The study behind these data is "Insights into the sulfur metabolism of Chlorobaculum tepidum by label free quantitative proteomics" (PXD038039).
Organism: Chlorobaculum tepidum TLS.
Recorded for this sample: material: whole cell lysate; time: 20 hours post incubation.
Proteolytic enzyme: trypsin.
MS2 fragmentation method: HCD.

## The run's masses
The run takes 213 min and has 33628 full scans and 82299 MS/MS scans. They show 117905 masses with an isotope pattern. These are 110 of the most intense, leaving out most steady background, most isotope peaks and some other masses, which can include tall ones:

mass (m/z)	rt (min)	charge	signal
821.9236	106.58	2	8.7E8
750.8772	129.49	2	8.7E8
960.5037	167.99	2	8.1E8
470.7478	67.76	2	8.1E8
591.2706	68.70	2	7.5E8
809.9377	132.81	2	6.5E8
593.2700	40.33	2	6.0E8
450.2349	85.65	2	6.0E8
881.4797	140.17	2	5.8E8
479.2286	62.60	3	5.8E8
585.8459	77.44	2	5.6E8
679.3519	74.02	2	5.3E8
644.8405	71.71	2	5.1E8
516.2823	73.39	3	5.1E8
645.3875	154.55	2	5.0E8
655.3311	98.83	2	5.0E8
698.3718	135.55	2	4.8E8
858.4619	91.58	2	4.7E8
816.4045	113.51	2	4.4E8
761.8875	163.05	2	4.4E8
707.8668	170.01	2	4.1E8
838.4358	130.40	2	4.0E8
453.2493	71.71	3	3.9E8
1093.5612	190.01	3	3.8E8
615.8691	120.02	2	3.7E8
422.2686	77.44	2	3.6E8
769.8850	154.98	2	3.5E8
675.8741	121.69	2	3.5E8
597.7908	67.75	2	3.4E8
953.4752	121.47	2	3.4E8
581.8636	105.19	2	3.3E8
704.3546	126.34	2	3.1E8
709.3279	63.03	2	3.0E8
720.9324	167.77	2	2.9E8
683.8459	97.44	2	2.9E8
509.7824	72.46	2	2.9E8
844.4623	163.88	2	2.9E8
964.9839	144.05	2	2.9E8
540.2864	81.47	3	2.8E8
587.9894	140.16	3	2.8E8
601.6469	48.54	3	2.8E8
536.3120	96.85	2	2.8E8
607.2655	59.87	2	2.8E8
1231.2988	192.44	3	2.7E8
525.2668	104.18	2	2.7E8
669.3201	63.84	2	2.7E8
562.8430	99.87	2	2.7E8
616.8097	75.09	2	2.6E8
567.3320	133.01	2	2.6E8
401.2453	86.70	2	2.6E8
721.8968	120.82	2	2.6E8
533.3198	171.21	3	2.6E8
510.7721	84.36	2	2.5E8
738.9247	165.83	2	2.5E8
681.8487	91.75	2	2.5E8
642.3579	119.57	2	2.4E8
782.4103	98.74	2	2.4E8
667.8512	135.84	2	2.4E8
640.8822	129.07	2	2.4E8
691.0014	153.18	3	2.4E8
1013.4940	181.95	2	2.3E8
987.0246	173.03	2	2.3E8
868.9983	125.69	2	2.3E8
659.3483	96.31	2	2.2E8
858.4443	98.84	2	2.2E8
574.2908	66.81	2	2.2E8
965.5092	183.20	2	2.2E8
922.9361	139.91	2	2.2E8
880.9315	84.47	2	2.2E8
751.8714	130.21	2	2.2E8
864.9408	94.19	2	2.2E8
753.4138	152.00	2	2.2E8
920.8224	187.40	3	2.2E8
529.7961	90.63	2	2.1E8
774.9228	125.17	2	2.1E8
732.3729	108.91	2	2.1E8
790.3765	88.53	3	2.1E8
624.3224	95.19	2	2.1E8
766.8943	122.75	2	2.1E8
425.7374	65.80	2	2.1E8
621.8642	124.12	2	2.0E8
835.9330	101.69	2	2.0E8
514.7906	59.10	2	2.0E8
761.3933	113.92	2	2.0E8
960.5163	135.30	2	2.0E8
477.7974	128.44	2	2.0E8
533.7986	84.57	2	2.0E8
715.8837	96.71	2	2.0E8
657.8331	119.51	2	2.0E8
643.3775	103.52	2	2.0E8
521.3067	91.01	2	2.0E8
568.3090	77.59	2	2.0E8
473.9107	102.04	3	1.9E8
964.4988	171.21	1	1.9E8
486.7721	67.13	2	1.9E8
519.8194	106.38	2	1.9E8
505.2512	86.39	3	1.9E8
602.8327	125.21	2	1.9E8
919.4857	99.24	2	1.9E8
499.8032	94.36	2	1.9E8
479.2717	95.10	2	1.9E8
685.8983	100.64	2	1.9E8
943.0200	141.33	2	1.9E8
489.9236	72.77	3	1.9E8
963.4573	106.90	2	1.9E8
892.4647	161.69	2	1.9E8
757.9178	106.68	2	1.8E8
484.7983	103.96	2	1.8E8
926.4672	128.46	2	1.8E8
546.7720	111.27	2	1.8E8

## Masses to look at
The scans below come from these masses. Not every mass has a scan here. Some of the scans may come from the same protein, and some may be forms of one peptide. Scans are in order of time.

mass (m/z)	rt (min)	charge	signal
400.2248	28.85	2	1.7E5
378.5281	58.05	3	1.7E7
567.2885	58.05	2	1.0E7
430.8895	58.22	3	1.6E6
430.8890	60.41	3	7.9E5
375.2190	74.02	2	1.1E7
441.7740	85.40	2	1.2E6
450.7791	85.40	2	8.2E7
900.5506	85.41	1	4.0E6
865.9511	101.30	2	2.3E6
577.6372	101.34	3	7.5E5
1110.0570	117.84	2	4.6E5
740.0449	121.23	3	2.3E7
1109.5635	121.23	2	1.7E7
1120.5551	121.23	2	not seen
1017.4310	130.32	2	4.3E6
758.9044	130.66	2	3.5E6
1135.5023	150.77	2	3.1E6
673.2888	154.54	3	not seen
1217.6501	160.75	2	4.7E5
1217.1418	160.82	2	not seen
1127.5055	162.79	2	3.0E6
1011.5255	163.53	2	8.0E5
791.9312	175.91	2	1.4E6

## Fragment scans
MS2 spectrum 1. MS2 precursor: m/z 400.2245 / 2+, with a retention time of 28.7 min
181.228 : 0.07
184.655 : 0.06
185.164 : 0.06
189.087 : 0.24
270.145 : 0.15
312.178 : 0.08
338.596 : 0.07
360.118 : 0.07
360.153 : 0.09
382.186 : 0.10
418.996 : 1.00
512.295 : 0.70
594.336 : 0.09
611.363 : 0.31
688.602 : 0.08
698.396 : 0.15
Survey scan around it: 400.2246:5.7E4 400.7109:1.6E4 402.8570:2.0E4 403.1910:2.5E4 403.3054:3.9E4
Best hit: TSVISHR, 99%
Protein: Enolase 2 (eno2, Q8KG25)
Fragment annotation:
181.228 : 0.07 <?>
184.655 : 0.06 <?>
185.164 : 0.06 <?>
189.087 : 0.24 <b2>
270.145 : 0.15 <b3-H2O>
312.178 : 0.08 <y2>
338.596 : 0.07 <?>
360.118 : 0.07 <?>
360.153 : 0.09 <?>
382.186 : 0.10 <y3-NH3>
418.996 : 1.00 <?>
512.295 : 0.70 <y4>
594.336 : 0.09 <y5-NH3>
611.363 : 0.31 <y5>
688.602 : 0.08 <?>
698.396 : 0.15 <y6>

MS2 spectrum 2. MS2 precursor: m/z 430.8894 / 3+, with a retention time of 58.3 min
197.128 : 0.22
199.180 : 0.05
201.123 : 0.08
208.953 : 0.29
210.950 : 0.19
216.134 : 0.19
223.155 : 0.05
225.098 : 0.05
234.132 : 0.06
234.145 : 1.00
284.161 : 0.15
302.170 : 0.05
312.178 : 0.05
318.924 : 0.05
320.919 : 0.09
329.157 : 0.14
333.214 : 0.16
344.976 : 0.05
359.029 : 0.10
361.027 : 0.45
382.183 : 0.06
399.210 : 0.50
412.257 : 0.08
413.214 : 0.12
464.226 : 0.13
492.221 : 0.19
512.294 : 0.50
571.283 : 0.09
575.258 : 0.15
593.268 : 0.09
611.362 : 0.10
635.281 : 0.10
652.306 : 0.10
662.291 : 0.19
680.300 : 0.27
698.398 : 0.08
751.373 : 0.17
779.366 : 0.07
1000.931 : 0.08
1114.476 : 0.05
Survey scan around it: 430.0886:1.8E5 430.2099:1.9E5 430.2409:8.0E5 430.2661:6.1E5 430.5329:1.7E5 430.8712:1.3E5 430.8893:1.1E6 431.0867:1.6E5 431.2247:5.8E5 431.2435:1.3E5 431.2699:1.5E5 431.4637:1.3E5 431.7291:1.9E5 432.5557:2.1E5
Relative to scan 1, this peptide measures about 491.21 Da heavier. The peaks in common include that scan's y2, y4, y5 and y6. Shifted by that mass: that scan's b2 to 680.300 (b6 here).
Best hit: RN[+0.9840]GYTSVISHR, 98%
Protein: Enolase 2 (eno2, Q8KG25)
Fragment annotation:
197.128 : 0.22 <?>
199.180 : 0.05 <?>
201.123 : 0.08 <?>
208.953 : 0.29 <?>
210.950 : 0.19 <?>
216.134 : 0.19 <?>
223.155 : 0.05 <?>
225.098 : 0.05 <?>
234.132 : 0.06 <?>
234.145 : 1.00 <?>
284.161 : 0.15 <?>
302.170 : 0.05 <?>
312.178 : 0.05 <y2>
318.924 : 0.05 <?>
320.919 : 0.09 <?>
329.157 : 0.14 <b3>
333.214 : 0.16 <?>
344.976 : 0.05 <?>
359.029 : 0.10 <?>
361.027 : 0.45 <?>
382.183 : 0.06 <y3-NH3>
399.210 : 0.50 <y3>
412.257 : 0.08 <?>
413.214 : 0.12 <?>
464.226 : 0.13 <a4>
492.221 : 0.19 <b4>
512.294 : 0.50 <y4>
571.283 : 0.09 <?>
575.258 : 0.15 <b5-H2O>
593.268 : 0.09 <b5>
611.362 : 0.10 <y5>
635.281 : 0.10 <?>
652.306 : 0.10 <a6>
662.291 : 0.19 <b6-H2O>
680.300 : 0.27 <b6>
698.398 : 0.08 <y6>
751.373 : 0.17 <a7>
779.366 : 0.07 <b7>
1000.931 : 0.08 <?>
1114.476 : 0.05 <?>

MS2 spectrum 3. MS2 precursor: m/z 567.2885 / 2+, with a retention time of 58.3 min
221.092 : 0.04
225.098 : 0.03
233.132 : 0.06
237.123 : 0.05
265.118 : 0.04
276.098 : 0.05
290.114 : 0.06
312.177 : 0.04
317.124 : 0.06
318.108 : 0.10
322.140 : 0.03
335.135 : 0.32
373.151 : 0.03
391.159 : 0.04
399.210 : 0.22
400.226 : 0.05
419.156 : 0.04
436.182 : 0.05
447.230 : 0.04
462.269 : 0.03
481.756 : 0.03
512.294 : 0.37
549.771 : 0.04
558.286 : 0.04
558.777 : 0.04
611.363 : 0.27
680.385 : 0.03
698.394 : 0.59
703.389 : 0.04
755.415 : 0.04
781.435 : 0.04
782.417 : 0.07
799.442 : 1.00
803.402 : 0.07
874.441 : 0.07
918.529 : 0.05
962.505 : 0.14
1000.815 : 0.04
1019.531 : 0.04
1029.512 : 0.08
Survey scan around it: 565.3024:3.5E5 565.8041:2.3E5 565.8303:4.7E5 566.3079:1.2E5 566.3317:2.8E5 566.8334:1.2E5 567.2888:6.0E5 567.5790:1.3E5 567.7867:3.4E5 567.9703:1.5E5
Relative to scan 1, this peptide measures about 334.13 Da heavier. Recurring here: that scan's y2, y4, y5 and y6.
Best hit: NGYTSVISHR, 99%
Protein: Enolase 2 (eno2, Q8KG25)
Fragment annotation:
221.092 : 0.04 <GY internal>
225.098 : 0.03 <SH internal>
233.132 : 0.06 <?>
237.123 : 0.05 <YT-CO internal>
265.118 : 0.04 <YT internal>
276.098 : 0.05 <?>
290.114 : 0.06 <?>
312.177 : 0.04 <y2>
317.124 : 0.06 <b3-H2O>
318.108 : 0.10 <b3-NH3>
322.140 : 0.03 <GYT internal>
335.135 : 0.32 <b3>
373.151 : 0.03 <?>
391.159 : 0.04 <?>
399.210 : 0.22 <y3>
400.226 : 0.05 <y7²⁺>
419.156 : 0.04 <b4-NH3>
436.182 : 0.05 <b4>
447.230 : 0.04 <?>
462.269 : 0.03 <?>
481.756 : 0.03 <y8²⁺>
512.294 : 0.37 <y4>
549.771 : 0.04 <?>
558.286 : 0.04 <precursor-H2O²⁺>
558.777 : 0.04 <precursor-NH3²⁺>
611.363 : 0.27 <y5>
680.385 : 0.03 <y6-H2O>
698.394 : 0.59 <y6>
703.389 : 0.04 <?>
755.415 : 0.04 <?>
781.435 : 0.04 <y7-H2O>
782.417 : 0.07 <y7-NH3>
799.442 : 1.00 <y7>
803.402 : 0.07 <?>
874.441 : 0.07 <?>
918.529 : 0.05 <?>
962.505 : 0.14 <y8>
1000.815 : 0.04 <?>
1019.531 : 0.04 <y9>
1029.512 : 0.08 <?>

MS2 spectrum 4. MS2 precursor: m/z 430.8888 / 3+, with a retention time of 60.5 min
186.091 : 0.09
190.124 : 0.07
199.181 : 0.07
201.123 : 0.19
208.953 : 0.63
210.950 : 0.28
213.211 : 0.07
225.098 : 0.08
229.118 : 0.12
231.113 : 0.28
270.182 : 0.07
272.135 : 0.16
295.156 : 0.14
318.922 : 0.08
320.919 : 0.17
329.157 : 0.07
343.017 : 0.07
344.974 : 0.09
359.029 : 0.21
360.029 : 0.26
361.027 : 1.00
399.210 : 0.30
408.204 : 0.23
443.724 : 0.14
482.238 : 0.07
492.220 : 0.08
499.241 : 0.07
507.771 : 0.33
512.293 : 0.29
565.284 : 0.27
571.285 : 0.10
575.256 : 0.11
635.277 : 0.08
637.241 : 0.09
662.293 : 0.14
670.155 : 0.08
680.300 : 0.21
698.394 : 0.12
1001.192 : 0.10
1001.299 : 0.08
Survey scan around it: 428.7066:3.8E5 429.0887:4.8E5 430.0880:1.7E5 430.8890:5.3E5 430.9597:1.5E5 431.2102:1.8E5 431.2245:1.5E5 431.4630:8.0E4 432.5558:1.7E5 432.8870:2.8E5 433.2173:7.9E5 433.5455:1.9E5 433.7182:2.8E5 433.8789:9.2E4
Same precursor as scan 2, but 2 min later. Recurring here: scan 2's b3, b4, b6, y3, y4 and y6.
Best hit: RN[+0.9840]GYTSVISHR, 99%
Protein: Enolase 2 (eno2, Q8KG25)
Fragment annotation:
186.091 : 0.09 <?>
190.124 : 0.07 <?>
199.181 : 0.07 <?>
201.123 : 0.19 <?>
208.953 : 0.63 <?>
210.950 : 0.28 <?>
213.211 : 0.07 <?>
225.098 : 0.08 <?>
229.118 : 0.12 <?>
231.113 : 0.28 <?>
270.182 : 0.07 <?>
272.135 : 0.16 <b2>
295.156 : 0.14 <?>
318.922 : 0.08 <?>
320.919 : 0.17 <?>
329.157 : 0.07 <b3>
343.017 : 0.07 <?>
344.974 : 0.09 <?>
359.029 : 0.21 <?>
360.029 : 0.26 <?>
361.027 : 1.00 <?>
399.210 : 0.30 <y3>
408.204 : 0.23 <?>
443.724 : 0.14 <?>
482.238 : 0.07 <?>
492.220 : 0.08 <b4>
499.241 : 0.07 <?>
507.771 : 0.33 <?>
512.293 : 0.29 <y4>
565.284 : 0.27 <?>
571.285 : 0.10 <?>
575.256 : 0.11 <b5-H2O>
635.277 : 0.08 <?>
637.241 : 0.09 <?>
662.293 : 0.14 <b6-H2O>
670.155 : 0.08 <?>
680.300 : 0.21 <b6>
698.394 : 0.12 <y6>
1001.192 : 0.10 <?>
1001.299 : 0.08 <?>

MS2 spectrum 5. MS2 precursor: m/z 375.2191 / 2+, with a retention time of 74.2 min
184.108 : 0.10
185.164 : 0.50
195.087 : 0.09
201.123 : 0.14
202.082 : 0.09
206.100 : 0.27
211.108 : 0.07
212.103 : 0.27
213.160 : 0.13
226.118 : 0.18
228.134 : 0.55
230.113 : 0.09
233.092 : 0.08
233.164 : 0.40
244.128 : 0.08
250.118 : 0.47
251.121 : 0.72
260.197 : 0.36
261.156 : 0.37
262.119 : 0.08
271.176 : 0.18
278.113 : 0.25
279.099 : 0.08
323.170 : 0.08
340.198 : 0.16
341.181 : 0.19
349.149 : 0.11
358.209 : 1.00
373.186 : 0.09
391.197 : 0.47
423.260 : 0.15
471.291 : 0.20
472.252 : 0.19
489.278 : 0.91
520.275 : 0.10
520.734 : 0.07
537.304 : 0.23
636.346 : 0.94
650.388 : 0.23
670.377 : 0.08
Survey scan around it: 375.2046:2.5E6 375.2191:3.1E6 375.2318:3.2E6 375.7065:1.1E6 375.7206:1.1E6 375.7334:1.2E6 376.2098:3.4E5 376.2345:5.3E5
Best hit: not identified

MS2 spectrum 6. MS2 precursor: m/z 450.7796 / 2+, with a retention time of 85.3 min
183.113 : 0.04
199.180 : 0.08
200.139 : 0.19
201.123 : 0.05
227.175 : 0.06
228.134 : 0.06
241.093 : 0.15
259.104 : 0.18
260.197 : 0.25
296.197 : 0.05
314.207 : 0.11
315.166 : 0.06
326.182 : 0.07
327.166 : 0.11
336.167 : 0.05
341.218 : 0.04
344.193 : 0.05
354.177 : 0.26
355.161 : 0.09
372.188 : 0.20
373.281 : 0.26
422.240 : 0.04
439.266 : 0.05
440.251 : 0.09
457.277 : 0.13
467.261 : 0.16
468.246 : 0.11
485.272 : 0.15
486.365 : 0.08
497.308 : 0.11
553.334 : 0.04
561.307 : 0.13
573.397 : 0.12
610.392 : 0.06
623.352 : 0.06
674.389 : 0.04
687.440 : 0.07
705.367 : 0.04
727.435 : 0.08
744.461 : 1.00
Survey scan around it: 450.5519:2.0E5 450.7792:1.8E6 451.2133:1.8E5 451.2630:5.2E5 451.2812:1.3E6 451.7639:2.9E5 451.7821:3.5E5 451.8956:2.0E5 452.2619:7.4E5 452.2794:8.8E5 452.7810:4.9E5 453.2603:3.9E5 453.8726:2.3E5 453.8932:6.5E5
Best hit: GVGNSILIK, 99%
Protein: Enolase 2 (eno2, Q8KG25)
Fragment annotation:
183.113 : 0.04 <?>
199.180 : 0.08 <?>
200.139 : 0.19 <?>
201.123 : 0.05 <?>
227.175 : 0.06 <?>
228.134 : 0.06 <?>
241.093 : 0.15 <GNS-H2O internal>
259.104 : 0.18 <GNS internal>
260.197 : 0.25 <y2>
296.197 : 0.05 <SIL-H2O internal>
314.207 : 0.11 <SIL internal>
315.166 : 0.06 <NSI internal>
326.182 : 0.07 <?>
327.166 : 0.11 <?>
336.167 : 0.05 <?>
341.218 : 0.04 <?>
344.193 : 0.05 <?>
354.177 : 0.26 <?>
355.161 : 0.09 <?>
372.188 : 0.20 <GNSI internal>
373.281 : 0.26 <y3>
422.240 : 0.04 <?>
439.266 : 0.05 <?>
440.251 : 0.09 <?>
457.277 : 0.13 <?>
467.261 : 0.16 <?>
468.246 : 0.11 <?>
485.272 : 0.15 <?>
486.365 : 0.08 <y4>
497.308 : 0.11 <?>
553.334 : 0.04 <?>
561.307 : 0.13 <?>
573.397 : 0.12 <y5>
610.392 : 0.06 <?>
623.352 : 0.06 <b7-H2O>
674.389 : 0.04 <?>
687.440 : 0.07 <y6>
705.367 : 0.04 <?>
727.435 : 0.08 <y7-NH3>
744.461 : 1.00 <y7>

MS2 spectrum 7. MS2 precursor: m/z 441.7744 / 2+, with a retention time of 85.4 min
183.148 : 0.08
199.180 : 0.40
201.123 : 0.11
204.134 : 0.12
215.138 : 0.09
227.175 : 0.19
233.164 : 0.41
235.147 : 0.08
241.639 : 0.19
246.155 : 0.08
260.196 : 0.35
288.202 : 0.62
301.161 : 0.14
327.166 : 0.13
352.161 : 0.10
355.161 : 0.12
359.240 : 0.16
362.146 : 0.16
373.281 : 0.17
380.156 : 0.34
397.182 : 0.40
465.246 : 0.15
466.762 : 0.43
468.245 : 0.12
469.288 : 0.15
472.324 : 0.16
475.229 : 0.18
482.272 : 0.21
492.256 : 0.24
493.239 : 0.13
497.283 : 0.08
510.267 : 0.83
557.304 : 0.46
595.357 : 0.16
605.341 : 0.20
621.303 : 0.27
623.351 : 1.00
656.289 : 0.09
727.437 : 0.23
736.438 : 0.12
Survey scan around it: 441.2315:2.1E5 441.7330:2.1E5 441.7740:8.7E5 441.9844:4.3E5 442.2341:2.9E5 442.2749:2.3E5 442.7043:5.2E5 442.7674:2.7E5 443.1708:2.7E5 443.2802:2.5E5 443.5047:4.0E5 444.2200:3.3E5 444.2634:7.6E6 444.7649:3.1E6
Best hit: PGQNILLK, 60%
Fragment annotation:
183.148 : 0.08 <?>
199.180 : 0.40 <?>
201.123 : 0.11 <?>
204.134 : 0.12 <?>
215.138 : 0.09 <?>
227.175 : 0.19 <?>
233.164 : 0.41 <?>
235.147 : 0.08 <?>
241.639 : 0.19 <?>
246.155 : 0.08 <?>
260.196 : 0.35 <y2>
288.202 : 0.62 <?>
301.161 : 0.14 <?>
327.166 : 0.13 <?>
352.161 : 0.10 <?>
355.161 : 0.12 <?>
359.240 : 0.16 <?>
362.146 : 0.16 <?>
373.281 : 0.17 <y3>
380.156 : 0.34 <b4-NH3>
397.182 : 0.40 <b4>
465.246 : 0.15 <?>
466.762 : 0.43 <?>
468.245 : 0.12 <?>
469.288 : 0.15 <?>
472.324 : 0.16 <?>
475.229 : 0.18 <?>
482.272 : 0.21 <a5>
492.256 : 0.24 <b5-H2O>
493.239 : 0.13 <b5-NH3>
497.283 : 0.08 <?>
510.267 : 0.83 <b5>
557.304 : 0.46 <?>
595.357 : 0.16 <a6>
605.341 : 0.20 <b6-H2O>
621.303 : 0.27 <?>
623.351 : 1.00 <b6>
656.289 : 0.09 <?>
727.437 : 0.23 <?>
736.438 : 0.12 <b7>

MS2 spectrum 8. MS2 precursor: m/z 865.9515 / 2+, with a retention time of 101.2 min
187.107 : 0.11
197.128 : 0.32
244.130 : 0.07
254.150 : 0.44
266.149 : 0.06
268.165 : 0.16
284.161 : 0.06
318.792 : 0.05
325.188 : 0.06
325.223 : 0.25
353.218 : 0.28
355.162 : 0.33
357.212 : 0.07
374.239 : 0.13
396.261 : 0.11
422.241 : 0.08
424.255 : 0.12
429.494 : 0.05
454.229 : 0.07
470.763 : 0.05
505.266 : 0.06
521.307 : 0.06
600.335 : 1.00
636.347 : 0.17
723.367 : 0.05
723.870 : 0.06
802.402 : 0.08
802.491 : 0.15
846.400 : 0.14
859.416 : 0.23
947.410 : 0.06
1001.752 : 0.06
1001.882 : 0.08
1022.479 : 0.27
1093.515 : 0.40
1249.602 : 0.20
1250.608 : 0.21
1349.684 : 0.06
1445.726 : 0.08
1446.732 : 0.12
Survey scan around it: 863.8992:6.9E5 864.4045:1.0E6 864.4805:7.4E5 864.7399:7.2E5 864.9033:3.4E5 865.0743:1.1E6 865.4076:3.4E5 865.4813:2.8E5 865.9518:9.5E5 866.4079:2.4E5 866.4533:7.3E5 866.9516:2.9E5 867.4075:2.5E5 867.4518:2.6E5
Best hit: VSVPVGVAYGSDPEQVK, 99%
Protein: Mechanosensitive ion channel family protein (CT2016, Q8KAY4)
Fragment annotation:
187.107 : 0.11 <b2>
197.128 : 0.32 <VP internal>
244.130 : 0.07 <?>
254.150 : 0.44 <PVG internal>
266.149 : 0.06 <SVP-H2O internal>
268.165 : 0.16 <b3-H2O>
284.161 : 0.06 <SVP internal>
318.792 : 0.05 <?>
325.188 : 0.06 <?>
325.223 : 0.25 <?>
353.218 : 0.28 <VPVG internal>
355.162 : 0.33 <PEQ internal>
357.212 : 0.07 <y3-NH3>
374.239 : 0.13 <y3>
396.261 : 0.11 <?>
422.241 : 0.08 <?>
424.255 : 0.12 <PVGVA internal>
429.494 : 0.05 <?>
454.229 : 0.07 <PEQV internal>
470.763 : 0.05 <?>
505.266 : 0.06 <?>
521.307 : 0.06 <b6-H2O>
600.335 : 1.00 <y5>
636.347 : 0.17 <?>
723.367 : 0.05 <y14²⁺>
723.870 : 0.06 <y14²⁺ isotope>
802.402 : 0.08 <y7>
802.491 : 0.15 <?>
846.400 : 0.14 <?>
859.416 : 0.23 <y8>
947.410 : 0.06 <?>
1001.752 : 0.06 <?>
1001.882 : 0.08 <?>
1022.479 : 0.27 <y9>
1093.515 : 0.40 <y10>
1249.602 : 0.20 <y12>
1250.608 : 0.21 <y12 isotope>
1349.684 : 0.06 <?>
1445.726 : 0.08 <y14>
1446.732 : 0.12 <y14 isotope>

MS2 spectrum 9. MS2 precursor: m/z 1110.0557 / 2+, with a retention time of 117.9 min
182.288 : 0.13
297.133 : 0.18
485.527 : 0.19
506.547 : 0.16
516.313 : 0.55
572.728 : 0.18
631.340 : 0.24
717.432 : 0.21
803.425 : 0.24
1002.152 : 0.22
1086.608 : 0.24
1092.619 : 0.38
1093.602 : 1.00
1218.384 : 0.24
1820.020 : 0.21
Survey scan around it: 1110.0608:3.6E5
Best hit: SGETEDTTIAQIAVATN[+0.9840]AGQIK, 60%
Protein: Enolase 2 (eno2, Q8KG25), if the peptide is right
Fragment annotation:
182.288 : 0.13 <?>
297.133 : 0.18 <?>
485.527 : 0.19 <?>
506.547 : 0.16 <?>
516.313 : 0.55 <y5>
572.728 : 0.18 <?>
631.340 : 0.24 <y6>
717.432 : 0.21 <?>
803.425 : 0.24 <y8>
1002.152 : 0.22 <?>
1086.608 : 0.24 <y11>
1092.619 : 0.38 <?>
1093.602 : 1.00 <?>
1218.384 : 0.24 <?>
1820.020 : 0.21 <?>

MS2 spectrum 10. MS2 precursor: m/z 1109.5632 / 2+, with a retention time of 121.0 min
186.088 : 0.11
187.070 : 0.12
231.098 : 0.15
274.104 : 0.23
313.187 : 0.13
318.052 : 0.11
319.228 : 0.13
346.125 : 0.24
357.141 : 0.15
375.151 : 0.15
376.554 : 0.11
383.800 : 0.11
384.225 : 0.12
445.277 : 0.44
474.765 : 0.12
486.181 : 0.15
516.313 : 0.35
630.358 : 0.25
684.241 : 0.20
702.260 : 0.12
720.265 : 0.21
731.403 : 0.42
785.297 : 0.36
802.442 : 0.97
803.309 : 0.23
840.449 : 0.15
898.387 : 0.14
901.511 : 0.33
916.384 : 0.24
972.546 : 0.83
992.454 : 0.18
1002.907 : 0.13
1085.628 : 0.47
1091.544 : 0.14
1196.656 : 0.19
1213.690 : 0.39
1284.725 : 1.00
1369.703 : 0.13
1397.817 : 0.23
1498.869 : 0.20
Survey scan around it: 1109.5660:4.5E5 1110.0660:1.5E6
Best hit: SGETEDTTIAQIAVATNAGQIK, 99%
Protein: Enolase 2 (eno2, Q8KG25)
Fragment annotation:
186.088 : 0.11 <NA internal>
187.070 : 0.12 <GE internal>
231.098 : 0.15 <ET internal>
274.104 : 0.23 <b3>
313.187 : 0.13 <IAQ internal>
318.052 : 0.11 <?>
319.228 : 0.13 <?>
346.125 : 0.24 <TED internal>
357.141 : 0.15 <b4-H2O>
375.151 : 0.15 <b4>
376.554 : 0.11 <?>
383.800 : 0.11 <?>
384.225 : 0.12 <AQIA internal>
445.277 : 0.44 <y4>
474.765 : 0.12 <?>
486.181 : 0.15 <b5-H2O>
516.313 : 0.35 <y5>
630.358 : 0.25 <y6>
684.241 : 0.20 <?>
702.260 : 0.12 <b7-H2O>
720.265 : 0.21 <b7>
731.403 : 0.42 <y7>
785.297 : 0.36 <?>
802.442 : 0.97 <y8>
803.309 : 0.23 <b8-H2O>
840.449 : 0.15 <?>
898.387 : 0.14 <?>
901.511 : 0.33 <y9>
916.384 : 0.24 <b9-H2O>
972.546 : 0.83 <y10>
992.454 : 0.18 <?>
1002.907 : 0.13 <?>
1085.628 : 0.47 <y11>
1091.544 : 0.14 <?>
1196.656 : 0.19 <y12-NH3>
1213.690 : 0.39 <y12>
1284.725 : 1.00 <y13>
1369.703 : 0.13 <?>
1397.817 : 0.23 <y14>
1498.869 : 0.20 <y15>

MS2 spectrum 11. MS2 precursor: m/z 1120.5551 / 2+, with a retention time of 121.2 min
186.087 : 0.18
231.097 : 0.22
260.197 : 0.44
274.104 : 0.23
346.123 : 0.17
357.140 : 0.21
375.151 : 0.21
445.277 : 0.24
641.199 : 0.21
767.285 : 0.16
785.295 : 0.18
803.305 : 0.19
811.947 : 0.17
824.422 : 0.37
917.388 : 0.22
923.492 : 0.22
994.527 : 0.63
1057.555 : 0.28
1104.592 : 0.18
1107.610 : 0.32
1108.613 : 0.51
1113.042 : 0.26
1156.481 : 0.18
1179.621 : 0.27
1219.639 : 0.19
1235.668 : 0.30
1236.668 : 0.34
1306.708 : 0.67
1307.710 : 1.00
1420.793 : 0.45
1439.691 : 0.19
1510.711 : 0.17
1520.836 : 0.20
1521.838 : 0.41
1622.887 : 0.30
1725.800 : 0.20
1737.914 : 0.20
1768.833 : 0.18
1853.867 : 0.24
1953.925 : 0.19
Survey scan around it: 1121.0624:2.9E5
Best hit: no reliable match

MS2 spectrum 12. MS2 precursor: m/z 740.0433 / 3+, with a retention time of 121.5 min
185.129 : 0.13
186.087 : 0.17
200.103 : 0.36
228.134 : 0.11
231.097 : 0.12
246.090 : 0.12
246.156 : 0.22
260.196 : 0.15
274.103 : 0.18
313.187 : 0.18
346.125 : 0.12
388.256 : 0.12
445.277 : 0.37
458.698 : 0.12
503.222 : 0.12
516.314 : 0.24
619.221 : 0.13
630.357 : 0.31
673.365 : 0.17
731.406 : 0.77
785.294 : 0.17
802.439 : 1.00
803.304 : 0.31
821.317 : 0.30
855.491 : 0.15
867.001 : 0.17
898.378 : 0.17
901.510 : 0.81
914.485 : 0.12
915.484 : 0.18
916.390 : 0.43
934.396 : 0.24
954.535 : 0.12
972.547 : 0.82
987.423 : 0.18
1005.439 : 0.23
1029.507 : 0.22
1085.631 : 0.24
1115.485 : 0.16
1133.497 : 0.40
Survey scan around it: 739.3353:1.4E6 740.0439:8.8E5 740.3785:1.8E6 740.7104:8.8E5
Same neutral mass as scan 10, in a different charge state. Shared peaks include scan 10's y4, y5, y6, y7, y8, y9, y10 and y11.
Best hit: SGETEDTTIAQIAVATNAGQIK, 99%
Protein: Enolase 2 (eno2, Q8KG25)
Fragment annotation:
185.129 : 0.13 <IA internal>
186.087 : 0.17 <NA internal>
200.103 : 0.36 <AQ internal>
228.134 : 0.11 <?>
231.097 : 0.12 <ET internal>
246.090 : 0.12 <?>
246.156 : 0.22 <?>
260.196 : 0.15 <y2>
274.103 : 0.18 <b3>
313.187 : 0.18 <IAQ internal>
346.125 : 0.12 <TED internal>
388.256 : 0.12 <y3>
445.277 : 0.37 <y4>
458.698 : 0.12 <?>
503.222 : 0.12 <?>
516.314 : 0.24 <y5>
619.221 : 0.13 <b6>
630.357 : 0.31 <y6>
673.365 : 0.17 <?>
731.406 : 0.77 <y7>
785.294 : 0.17 <?>
802.439 : 1.00 <y8>
803.304 : 0.31 <b8-H2O>
821.317 : 0.30 <b8>
855.491 : 0.15 <?>
867.001 : 0.17 <?>
898.378 : 0.17 <?>
901.510 : 0.81 <y9>
914.485 : 0.12 <?>
915.484 : 0.18 <?>
916.390 : 0.43 <b9-H2O>
934.396 : 0.24 <b9>
954.535 : 0.12 <y10-H2O>
972.547 : 0.82 <y10>
987.423 : 0.18 <b10-H2O>
1005.439 : 0.23 <b10>
1029.507 : 0.22 <?>
1085.631 : 0.24 <y11>
1115.485 : 0.16 <b11-H2O>
1133.497 : 0.40 <b11>

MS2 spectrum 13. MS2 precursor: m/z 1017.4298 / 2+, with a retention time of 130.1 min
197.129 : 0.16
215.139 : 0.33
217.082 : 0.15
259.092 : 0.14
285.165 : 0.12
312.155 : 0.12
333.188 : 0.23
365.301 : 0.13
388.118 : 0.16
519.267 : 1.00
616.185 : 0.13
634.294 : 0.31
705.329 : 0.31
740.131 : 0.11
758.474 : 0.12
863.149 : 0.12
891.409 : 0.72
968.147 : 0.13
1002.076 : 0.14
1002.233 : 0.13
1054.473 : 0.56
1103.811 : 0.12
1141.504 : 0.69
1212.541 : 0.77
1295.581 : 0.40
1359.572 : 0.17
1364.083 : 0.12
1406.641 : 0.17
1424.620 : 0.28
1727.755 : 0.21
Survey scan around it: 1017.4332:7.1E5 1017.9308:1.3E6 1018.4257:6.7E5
Best hit: ELSSEEM[+15.9949]ASYWADWASR, 99%
Protein: Enolase 2 (eno2, Q8KG25)
Fragment annotation:
197.129 : 0.16 <?>
215.139 : 0.33 <a2>
217.082 : 0.15 <SE internal>
259.092 : 0.14 <EE internal>
285.165 : 0.12 <?>
312.155 : 0.12 <b3-H2O>
333.188 : 0.23 <y3>
365.301 : 0.13 <?>
388.118 : 0.16 <?>
519.267 : 1.00 <y4>
616.185 : 0.13 <?>
634.294 : 0.31 <y5>
705.329 : 0.31 <y6>
740.131 : 0.11 <?>
758.474 : 0.12 <?>
863.149 : 0.12 <?>
891.409 : 0.72 <y7>
968.147 : 0.13 <?>
1002.076 : 0.14 <?>
1002.233 : 0.13 <?>
1054.473 : 0.56 <y8>
1103.811 : 0.12 <?>
1141.504 : 0.69 <y9>
1212.541 : 0.77 <y10>
1295.581 : 0.40 <y11-CH4SO>
1359.572 : 0.17 <y11>
1364.083 : 0.12 <?>
1406.641 : 0.17 <?>
1424.620 : 0.28 <y12-CH4SO>
1727.755 : 0.21 <?>

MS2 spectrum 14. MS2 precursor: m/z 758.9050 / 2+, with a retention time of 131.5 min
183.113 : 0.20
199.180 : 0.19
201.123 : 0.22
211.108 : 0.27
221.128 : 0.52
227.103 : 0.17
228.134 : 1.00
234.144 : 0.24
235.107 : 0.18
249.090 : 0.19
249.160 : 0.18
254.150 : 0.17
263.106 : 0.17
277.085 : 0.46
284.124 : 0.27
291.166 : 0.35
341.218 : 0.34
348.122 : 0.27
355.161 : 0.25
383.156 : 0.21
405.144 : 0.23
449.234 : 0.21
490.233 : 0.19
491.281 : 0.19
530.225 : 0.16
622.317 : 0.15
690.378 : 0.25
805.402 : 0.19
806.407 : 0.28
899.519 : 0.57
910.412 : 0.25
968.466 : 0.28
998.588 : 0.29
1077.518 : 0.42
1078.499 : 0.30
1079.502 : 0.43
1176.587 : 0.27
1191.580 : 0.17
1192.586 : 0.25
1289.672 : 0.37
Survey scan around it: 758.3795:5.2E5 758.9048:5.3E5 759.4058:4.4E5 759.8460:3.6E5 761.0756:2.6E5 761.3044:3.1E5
Best hit: VQLVGDD[-18.0106]LFVTNSK, 20%; alternatively VQLVGD[-18.0106]DLFVTNSK, 15%
Protein: Enolase 2 (eno2, Q8KG25), if the peptide is right
Fragment annotation under the best match:
183.113 : 0.20 <?>
199.180 : 0.19 <?>
201.123 : 0.22 <?>
211.108 : 0.27 <b2-NH3>
221.128 : 0.52 <?>
227.103 : 0.17 <?>
228.134 : 1.00 <b2>
234.144 : 0.24 <y2>
235.107 : 0.18 <?>
249.090 : 0.19 <?>
249.160 : 0.18 <?>
254.150 : 0.17 <?>
263.106 : 0.17 <?>
277.085 : 0.46 <?>
284.124 : 0.27 <?>
291.166 : 0.35 <?>
341.218 : 0.34 <b3>
348.122 : 0.27 <?>
355.161 : 0.25 <?>
383.156 : 0.21 <GDD[-18.0106]L internal>
405.144 : 0.23 <?>
449.234 : 0.21 <y4>
490.233 : 0.19 <?>
491.281 : 0.19 <?>
530.225 : 0.16 <?>
622.317 : 0.15 <?>
690.378 : 0.25 <?>
805.402 : 0.19 <b8-NH3>
806.407 : 0.28 <?>
899.519 : 0.57 <?>
910.412 : 0.25 <?>
968.466 : 0.28 <?>
998.588 : 0.29 <?>
1077.518 : 0.42 <y10>
1078.499 : 0.30 <?>
1079.502 : 0.43 <?>
1176.587 : 0.27 <y11>
1191.580 : 0.17 <?>
1192.586 : 0.25 <?>
1289.672 : 0.37 <y12>

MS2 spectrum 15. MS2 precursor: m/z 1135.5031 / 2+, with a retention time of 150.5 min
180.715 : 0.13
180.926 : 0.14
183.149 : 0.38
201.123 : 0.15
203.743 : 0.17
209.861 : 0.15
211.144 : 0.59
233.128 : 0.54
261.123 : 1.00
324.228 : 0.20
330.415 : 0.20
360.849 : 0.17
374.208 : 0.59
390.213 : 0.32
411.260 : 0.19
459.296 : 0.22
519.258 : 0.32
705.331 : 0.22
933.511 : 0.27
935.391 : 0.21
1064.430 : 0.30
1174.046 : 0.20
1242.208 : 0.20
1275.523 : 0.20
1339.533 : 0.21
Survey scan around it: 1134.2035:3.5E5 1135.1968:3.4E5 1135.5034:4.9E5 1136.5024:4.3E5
Best hit: YPIISIEDGM[+15.9949]AEDDWEGWK, 90%
Protein: Enolase 2 (eno2, Q8KG25)
Fragment annotation:
180.715 : 0.13 <?>
180.926 : 0.14 <?>
183.149 : 0.38 <PI-CO internal>
201.123 : 0.15 <IS internal>
203.743 : 0.17 <?>
209.861 : 0.15 <?>
211.144 : 0.59 <PI internal>
233.128 : 0.54 <a2>
261.123 : 1.00 <b2>
324.228 : 0.20 <PII internal>
330.415 : 0.20 <?>
360.849 : 0.17 <?>
374.208 : 0.59 <b3>
390.213 : 0.32 <y3>
411.260 : 0.19 <PIIS internal>
459.296 : 0.22 <?>
519.258 : 0.32 <y4>
705.331 : 0.22 <y5>
933.511 : 0.27 <?>
935.391 : 0.21 <y7>
1064.430 : 0.30 <y8>
1174.046 : 0.20 <?>
1242.208 : 0.20 <?>
1275.523 : 0.20 <y11-CH4SO>
1339.533 : 0.21 <y11>

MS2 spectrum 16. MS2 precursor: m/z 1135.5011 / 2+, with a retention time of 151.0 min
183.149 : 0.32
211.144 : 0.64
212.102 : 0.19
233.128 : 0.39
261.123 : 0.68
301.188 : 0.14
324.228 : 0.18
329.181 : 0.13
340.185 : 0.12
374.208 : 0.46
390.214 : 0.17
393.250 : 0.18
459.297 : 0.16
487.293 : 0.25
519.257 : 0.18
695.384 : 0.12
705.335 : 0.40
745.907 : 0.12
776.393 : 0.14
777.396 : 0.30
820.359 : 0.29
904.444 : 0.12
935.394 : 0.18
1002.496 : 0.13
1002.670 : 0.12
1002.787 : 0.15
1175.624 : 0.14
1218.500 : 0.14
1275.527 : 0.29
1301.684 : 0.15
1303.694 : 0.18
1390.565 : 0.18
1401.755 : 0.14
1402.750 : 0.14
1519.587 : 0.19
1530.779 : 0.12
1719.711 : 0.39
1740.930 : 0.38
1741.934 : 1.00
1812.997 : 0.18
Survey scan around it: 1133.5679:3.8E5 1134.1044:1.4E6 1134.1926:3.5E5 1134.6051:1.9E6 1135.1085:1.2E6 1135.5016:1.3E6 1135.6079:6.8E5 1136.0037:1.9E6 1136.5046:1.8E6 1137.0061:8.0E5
The same precursor as scan 15. The peaks in common include that scan's b2, b3, y3, y4, y5 and y7.
Best hit: YPIISIEDGM[+15.9949]AEDDWEGWK, 90%
Protein: Enolase 2 (eno2, Q8KG25)
Fragment annotation:
183.149 : 0.32 <?>
211.144 : 0.64 <?>
212.102 : 0.19 <?>
233.128 : 0.39 <a2>
261.123 : 0.68 <b2>
301.188 : 0.14 <?>
324.228 : 0.18 <PII internal>
329.181 : 0.13 <?>
340.185 : 0.12 <?>
374.208 : 0.46 <b3>
390.214 : 0.17 <y3>
393.250 : 0.18 <?>
459.297 : 0.16 <a4>
487.293 : 0.25 <b4>
519.257 : 0.18 <y4>
695.384 : 0.12 <?>
705.335 : 0.40 <y5>
745.907 : 0.12 <?>
776.393 : 0.14 <?>
777.396 : 0.30 <?>
820.359 : 0.29 <y6>
904.444 : 0.12 <?>
935.394 : 0.18 <y7>
1002.496 : 0.13 <?>
1002.670 : 0.12 <?>
1002.787 : 0.15 <?>
1175.624 : 0.14 <?>
1218.500 : 0.14 <y10-CH4SO>
1275.527 : 0.29 <y11-CH4SO>
1301.684 : 0.15 <?>
1303.694 : 0.18 <?>
1390.565 : 0.18 <?>
1401.755 : 0.14 <?>
1402.750 : 0.14 <?>
1519.587 : 0.19 <?>
1530.779 : 0.12 <?>
1719.711 : 0.39 <y15-CH4SO>
1740.930 : 0.38 <?>
1741.934 : 1.00 <?>
1812.997 : 0.18 <?>

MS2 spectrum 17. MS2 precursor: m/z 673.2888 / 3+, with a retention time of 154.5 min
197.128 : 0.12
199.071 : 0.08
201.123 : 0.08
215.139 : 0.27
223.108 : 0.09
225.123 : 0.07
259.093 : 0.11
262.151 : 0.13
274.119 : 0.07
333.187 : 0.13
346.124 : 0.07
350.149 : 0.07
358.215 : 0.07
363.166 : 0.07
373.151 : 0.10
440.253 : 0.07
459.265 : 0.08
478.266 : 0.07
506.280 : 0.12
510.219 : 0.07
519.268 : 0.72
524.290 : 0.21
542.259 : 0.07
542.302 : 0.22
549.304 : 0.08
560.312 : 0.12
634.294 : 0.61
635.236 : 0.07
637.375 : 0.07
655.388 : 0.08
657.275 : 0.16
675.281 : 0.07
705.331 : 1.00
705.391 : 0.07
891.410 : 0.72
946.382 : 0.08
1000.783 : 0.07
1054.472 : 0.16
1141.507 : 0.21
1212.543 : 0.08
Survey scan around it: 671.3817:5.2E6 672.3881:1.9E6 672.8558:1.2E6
Compared with scan 13, the neutral mass is about 16.00 Da lighter. Recurring here: that scan's y3, y4, y5, y6, y7, y8, y9 and y10.
Best hit: ELSSEEMASYWADWASR, 99%
Protein: Enolase 2 (eno2, Q8KG25)
Fragment annotation:
197.128 : 0.12 <?>
199.071 : 0.08 <?>
201.123 : 0.08 <LS internal>
215.139 : 0.27 <a2>
223.108 : 0.09 <?>
225.123 : 0.07 <b2-H2O>
259.093 : 0.11 <EE internal>
262.151 : 0.13 <y2>
274.119 : 0.07 <?>
333.187 : 0.13 <y3>
346.124 : 0.07 <SEE internal>
350.149 : 0.07 <YW internal>
358.215 : 0.07 <?>
363.166 : 0.07 <?>
373.151 : 0.10 <WAD internal>
440.253 : 0.07 <?>
459.265 : 0.08 <?>
478.266 : 0.07 <?>
506.280 : 0.12 <?>
510.219 : 0.07 <?>
519.268 : 0.72 <y4>
524.290 : 0.21 <?>
542.259 : 0.07 <?>
542.302 : 0.22 <?>
549.304 : 0.08 <?>
560.312 : 0.12 <?>
634.294 : 0.61 <y5>
635.236 : 0.07 <?>
637.375 : 0.07 <?>
655.388 : 0.08 <?>
657.275 : 0.16 <b6-H2O>
675.281 : 0.07 <b6>
705.331 : 1.00 <y6>
705.391 : 0.07 <?>
891.410 : 0.72 <y7>
946.382 : 0.08 <b9-H2O>
1000.783 : 0.07 <?>
1054.472 : 0.16 <y8>
1141.507 : 0.21 <y9>
1212.543 : 0.08 <y10>

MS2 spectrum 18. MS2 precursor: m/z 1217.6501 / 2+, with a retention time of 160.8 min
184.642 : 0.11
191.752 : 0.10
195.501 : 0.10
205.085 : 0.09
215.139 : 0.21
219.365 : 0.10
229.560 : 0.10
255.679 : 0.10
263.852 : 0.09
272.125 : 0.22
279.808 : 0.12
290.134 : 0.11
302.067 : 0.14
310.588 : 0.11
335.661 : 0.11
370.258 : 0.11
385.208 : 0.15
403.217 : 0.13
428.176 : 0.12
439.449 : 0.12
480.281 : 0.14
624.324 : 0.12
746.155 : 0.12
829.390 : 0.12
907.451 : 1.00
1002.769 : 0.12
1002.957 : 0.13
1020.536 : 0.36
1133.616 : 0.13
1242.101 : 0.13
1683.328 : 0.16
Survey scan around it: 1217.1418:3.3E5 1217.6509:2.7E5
Best hit: STTLLTNDNINIIIPNSEFVSK with an M+1 precursor, 90%
Protein: Mechanosensitive ion channel family protein (CT2016, Q8KAY4)
Fragment annotation:
184.642 : 0.11 <?>
191.752 : 0.10 <?>
195.501 : 0.10 <?>
205.085 : 0.09 <?>
215.139 : 0.21 <TL internal>
219.365 : 0.10 <?>
229.560 : 0.10 <?>
255.679 : 0.10 <?>
263.852 : 0.09 <?>
272.125 : 0.22 <b3-H2O>
279.808 : 0.12 <?>
290.134 : 0.11 <b3>
302.067 : 0.14 <?>
310.588 : 0.11 <?>
335.661 : 0.11 <?>
370.258 : 0.11 <?>
385.208 : 0.15 <b4-H2O>
403.217 : 0.13 <b4>
428.176 : 0.12 <PNSE internal>
439.449 : 0.12 <?>
480.281 : 0.14 <y4>
624.324 : 0.12 <?>
746.155 : 0.12 <?>
829.390 : 0.12 <b8-NH3>
907.451 : 1.00 <y8>
1002.769 : 0.12 <?>
1002.957 : 0.13 <?>
1020.536 : 0.36 <y9>
1133.616 : 0.13 <y10>
1242.101 : 0.13 <?>
1683.328 : 0.16 <?>

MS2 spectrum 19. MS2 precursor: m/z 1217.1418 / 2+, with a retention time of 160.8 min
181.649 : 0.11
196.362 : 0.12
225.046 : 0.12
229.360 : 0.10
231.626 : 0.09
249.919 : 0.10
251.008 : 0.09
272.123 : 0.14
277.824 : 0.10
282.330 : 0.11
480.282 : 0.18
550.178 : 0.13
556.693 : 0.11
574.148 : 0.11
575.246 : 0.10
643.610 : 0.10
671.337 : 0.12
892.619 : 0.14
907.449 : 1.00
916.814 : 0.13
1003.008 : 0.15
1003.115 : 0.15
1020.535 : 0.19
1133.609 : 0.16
Best hit: STTLLTNDNINIIIPNSEFVSK, 60%
Protein: Mechanosensitive ion channel family protein (CT2016, Q8KAY4), if the peptide is right
Fragment annotation:
181.649 : 0.11 <?>
196.362 : 0.12 <?>
225.046 : 0.12 <?>
229.360 : 0.10 <?>
231.626 : 0.09 <?>
249.919 : 0.10 <?>
251.008 : 0.09 <?>
272.123 : 0.14 <b3-H2O>
277.824 : 0.10 <?>
282.330 : 0.11 <?>
480.282 : 0.18 <y4>
550.178 : 0.13 <?>
556.693 : 0.11 <?>
574.148 : 0.11 <?>
575.246 : 0.10 <PNSEF internal>
643.610 : 0.10 <?>
671.337 : 0.12 <?>
892.619 : 0.14 <?>
907.449 : 1.00 <y8>
916.814 : 0.13 <?>
1003.008 : 0.15 <?>
1003.115 : 0.15 <?>
1020.535 : 0.19 <y9>
1133.609 : 0.16 <y10>

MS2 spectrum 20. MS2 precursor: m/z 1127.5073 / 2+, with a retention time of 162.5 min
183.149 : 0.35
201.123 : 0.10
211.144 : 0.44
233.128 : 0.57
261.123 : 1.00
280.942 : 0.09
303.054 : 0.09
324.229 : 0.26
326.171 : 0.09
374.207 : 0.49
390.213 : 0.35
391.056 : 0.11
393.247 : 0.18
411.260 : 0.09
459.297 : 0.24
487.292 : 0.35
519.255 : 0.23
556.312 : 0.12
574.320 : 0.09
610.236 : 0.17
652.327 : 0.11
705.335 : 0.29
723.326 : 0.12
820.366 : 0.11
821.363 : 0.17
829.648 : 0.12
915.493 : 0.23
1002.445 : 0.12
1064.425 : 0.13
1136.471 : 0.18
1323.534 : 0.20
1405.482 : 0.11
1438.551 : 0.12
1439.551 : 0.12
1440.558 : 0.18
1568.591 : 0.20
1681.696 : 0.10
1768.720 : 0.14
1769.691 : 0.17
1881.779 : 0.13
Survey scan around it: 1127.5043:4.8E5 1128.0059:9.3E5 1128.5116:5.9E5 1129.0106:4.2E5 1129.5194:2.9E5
Relative to scan 16, this peptide measures about 15.99 Da lighter. Recurring here: scan 16's b2, b3, b4, y3, y4, y5 and y6.
Best hit: YPIISIEDGMAEDDWEGWK, 99%
Protein: Enolase 2 (eno2, Q8KG25)
Fragment annotation:
183.149 : 0.35 <PI-CO internal>
201.123 : 0.10 <IS internal>
211.144 : 0.44 <PI internal>
233.128 : 0.57 <a2>
261.123 : 1.00 <b2>
280.942 : 0.09 <?>
303.054 : 0.09 <?>
324.229 : 0.26 <PII internal>
326.171 : 0.09 <?>
374.207 : 0.49 <b3>
390.213 : 0.35 <y3>
391.056 : 0.11 <?>
393.247 : 0.18 <?>
411.260 : 0.09 <PIIS internal>
459.297 : 0.24 <a4>
487.292 : 0.35 <b4>
519.255 : 0.23 <y4>
556.312 : 0.12 <b5-H2O>
574.320 : 0.09 <b5>
610.236 : 0.17 <?>
652.327 : 0.11 <?>
705.335 : 0.29 <y5>
723.326 : 0.12 <?>
820.366 : 0.11 <y6>
821.363 : 0.17 <?>
829.648 : 0.12 <?>
915.493 : 0.23 <?>
1002.445 : 0.12 <?>
1064.425 : 0.13 <y8>
1136.471 : 0.18 <?>
1323.534 : 0.20 <y11>
1405.482 : 0.11 <?>
1438.551 : 0.12 <y12>
1439.551 : 0.12 <y12 isotope>
1440.558 : 0.18 <y12 2nd isotope>
1568.591 : 0.20 <?>
1681.696 : 0.10 <?>
1768.720 : 0.14 <?>
1769.691 : 0.17 <?>
1881.779 : 0.13 <?>

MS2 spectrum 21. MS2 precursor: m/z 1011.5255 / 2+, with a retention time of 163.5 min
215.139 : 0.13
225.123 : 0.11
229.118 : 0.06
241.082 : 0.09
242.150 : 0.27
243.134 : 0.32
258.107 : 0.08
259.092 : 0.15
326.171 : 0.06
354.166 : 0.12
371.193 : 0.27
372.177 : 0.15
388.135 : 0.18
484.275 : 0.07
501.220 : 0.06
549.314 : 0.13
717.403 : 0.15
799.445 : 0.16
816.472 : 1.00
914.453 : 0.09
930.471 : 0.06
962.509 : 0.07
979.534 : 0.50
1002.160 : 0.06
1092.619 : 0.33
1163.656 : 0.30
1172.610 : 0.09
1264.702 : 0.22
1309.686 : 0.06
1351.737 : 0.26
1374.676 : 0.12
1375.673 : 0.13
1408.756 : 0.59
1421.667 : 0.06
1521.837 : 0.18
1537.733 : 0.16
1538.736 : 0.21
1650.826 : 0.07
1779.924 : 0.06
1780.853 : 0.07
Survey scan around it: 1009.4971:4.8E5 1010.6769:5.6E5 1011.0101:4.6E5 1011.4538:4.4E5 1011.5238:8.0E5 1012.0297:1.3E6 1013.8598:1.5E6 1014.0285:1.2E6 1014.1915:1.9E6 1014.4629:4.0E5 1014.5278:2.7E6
Best hit: IEEELGSTALYPGIGAFRV, 90%
Protein: Enolase 2 (eno2, Q8KG25)
Fragment annotation:
215.139 : 0.13 <a2>
225.123 : 0.11 <b2-H2O>
229.118 : 0.06 <?>
241.082 : 0.09 <EE-H2O internal>
242.150 : 0.27 <IGA internal>
243.134 : 0.32 <b2>
258.107 : 0.08 <?>
259.092 : 0.15 <EE internal>
326.171 : 0.06 <?>
354.166 : 0.12 <b3-H2O>
371.193 : 0.27 <?>
372.177 : 0.15 <b3>
388.135 : 0.18 <EEE internal>
484.275 : 0.07 <?>
501.220 : 0.06 <b4>
549.314 : 0.13 <y5>
717.403 : 0.15 <?>
799.445 : 0.16 <y8-NH3>
816.472 : 1.00 <y8>
914.453 : 0.09 <?>
930.471 : 0.06 <?>
962.509 : 0.07 <y9-NH3>
979.534 : 0.50 <y9>
1002.160 : 0.06 <?>
1092.619 : 0.33 <y10>
1163.656 : 0.30 <y11>
1172.610 : 0.09 <?>
1264.702 : 0.22 <y12>
1309.686 : 0.06 <?>
1351.737 : 0.26 <y13>
1374.676 : 0.12 <?>
1375.673 : 0.13 <?>
1408.756 : 0.59 <y14>
1421.667 : 0.06 <?>
1521.837 : 0.18 <y15>
1537.733 : 0.16 <?>
1538.736 : 0.21 <?>
1650.826 : 0.07 <?>
1779.924 : 0.06 <y17>
1780.853 : 0.07 <?>

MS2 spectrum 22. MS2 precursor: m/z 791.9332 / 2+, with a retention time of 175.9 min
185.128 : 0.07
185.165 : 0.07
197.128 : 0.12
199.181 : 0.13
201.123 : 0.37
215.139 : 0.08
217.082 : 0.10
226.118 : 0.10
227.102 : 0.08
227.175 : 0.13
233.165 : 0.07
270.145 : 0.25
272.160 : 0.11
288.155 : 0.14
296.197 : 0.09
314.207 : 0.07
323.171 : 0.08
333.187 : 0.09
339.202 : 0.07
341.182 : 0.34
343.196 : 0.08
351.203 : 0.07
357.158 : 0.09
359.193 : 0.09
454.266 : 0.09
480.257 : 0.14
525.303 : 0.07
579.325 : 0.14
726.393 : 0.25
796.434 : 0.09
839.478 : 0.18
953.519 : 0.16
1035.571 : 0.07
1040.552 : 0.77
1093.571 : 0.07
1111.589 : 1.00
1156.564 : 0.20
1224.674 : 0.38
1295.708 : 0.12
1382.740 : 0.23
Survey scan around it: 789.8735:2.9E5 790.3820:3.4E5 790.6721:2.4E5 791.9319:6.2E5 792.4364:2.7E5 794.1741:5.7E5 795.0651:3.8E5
Best hit: SLSALASNLFVFSAR, 99%
Protein: Cobalt transport protein (cbiQ, Q8KFD5)
Fragment annotation:
185.128 : 0.07 <AL internal>
185.165 : 0.07 <?>
197.128 : 0.12 <?>
199.181 : 0.13 <?>
201.123 : 0.37 <b2>
215.139 : 0.08 <?>
217.082 : 0.10 <?>
226.118 : 0.10 <?>
227.102 : 0.08 <?>
227.175 : 0.13 <?>
233.165 : 0.07 <?>
270.145 : 0.25 <b3-H2O>
272.160 : 0.11 <LSA internal>
288.155 : 0.14 <b3>
296.197 : 0.09 <?>
314.207 : 0.07 <?>
323.171 : 0.08 <?>
333.187 : 0.09 <y3>
339.202 : 0.07 <?>
341.182 : 0.34 <b4-H2O>
343.196 : 0.08 <SALA internal>
351.203 : 0.07 <?>
357.158 : 0.09 <?>
359.193 : 0.09 <b4>
454.266 : 0.09 <b5-H2O>
480.257 : 0.14 <y4>
525.303 : 0.07 <b6-H2O>
579.325 : 0.14 <y5>
726.393 : 0.25 <y6>
796.434 : 0.09 <?>
839.478 : 0.18 <y7>
953.519 : 0.16 <y8>
1035.571 : 0.07 <?>
1040.552 : 0.77 <y9>
1093.571 : 0.07 <y10-H2O>
1111.589 : 1.00 <y10>
1156.564 : 0.20 <?>
1224.674 : 0.38 <y11>
1295.708 : 0.12 <y12>
1382.740 : 0.23 <y13>

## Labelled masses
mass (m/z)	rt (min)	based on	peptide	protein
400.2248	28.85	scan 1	TSVISHR	eno2
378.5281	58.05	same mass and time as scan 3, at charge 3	NGYTSVISHR	eno2
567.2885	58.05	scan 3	NGYTSVISHR	eno2
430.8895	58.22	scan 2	RN[+0.9840]GYTSVISHR	eno2
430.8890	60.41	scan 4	RN[+0.9840]GYTSVISHR	eno2
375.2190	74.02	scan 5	no label	-
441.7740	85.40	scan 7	PGQNILLK (uncertain)	-
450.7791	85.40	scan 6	GVGNSILIK	eno2
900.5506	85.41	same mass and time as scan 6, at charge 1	GVGNSILIK	eno2
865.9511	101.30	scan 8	VSVPVGVAYGSDPEQVK	Mechanosensitive ion channel family protein (Q8KAY4)
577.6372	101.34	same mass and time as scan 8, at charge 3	VSVPVGVAYGSDPEQVK	Mechanosensitive ion channel family protein (Q8KAY4)
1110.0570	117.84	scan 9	SGETEDTTIAQIAVATN[+0.9840]AGQIK (uncertain)	eno2, if the peptide is right
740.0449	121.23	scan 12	SGETEDTTIAQIAVATNAGQIK	eno2
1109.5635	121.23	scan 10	SGETEDTTIAQIAVATNAGQIK	eno2
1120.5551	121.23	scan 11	no label	-
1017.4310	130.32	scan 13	ELSSEEM[+15.9949]ASYWADWASR	eno2
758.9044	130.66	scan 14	VQLVGDD[-18.0106]LFVTNSK (only a guess)	eno2, if the peptide is right
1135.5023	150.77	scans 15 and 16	YPIISIEDGM[+15.9949]AEDDWEGWK	eno2
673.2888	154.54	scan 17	ELSSEEMASYWADWASR	eno2
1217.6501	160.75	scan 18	STTLLTNDNINIIIPNSEFVSK with an M+1 precursor	Mechanosensitive ion channel family protein (Q8KAY4)
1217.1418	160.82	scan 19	STTLLTNDNINIIIPNSEFVSK (uncertain)	Mechanosensitive ion channel family protein (Q8KAY4), if the peptide is right
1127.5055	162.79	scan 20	YPIISIEDGMAEDDWEGWK	eno2
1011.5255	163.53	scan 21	IEEELGSTALYPGIGAFRV	eno2
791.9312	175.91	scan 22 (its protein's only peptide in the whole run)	SLSALASNLFVFSAR	cbiQ (rests on one peptide)

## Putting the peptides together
- Scans 1, 2, 3, 4, 6, 10, 12, 13, 15, 16, 17, 20 and 21: 8 peptides of Enolase 2 (eno2, Q8KG25). These scans cover residues 274-309, 341-349, 368-400 and 419-437 of its 437 residues. Scans 9 and 14 may belong here too.
- Scans 8 and 18: 2 peptides of Mechanosensitive ion channel family protein (CT2016, Q8KAY4). These scans cover residues 155-176 and 190-206 of its 301 residues. Scan 19 may belong here too.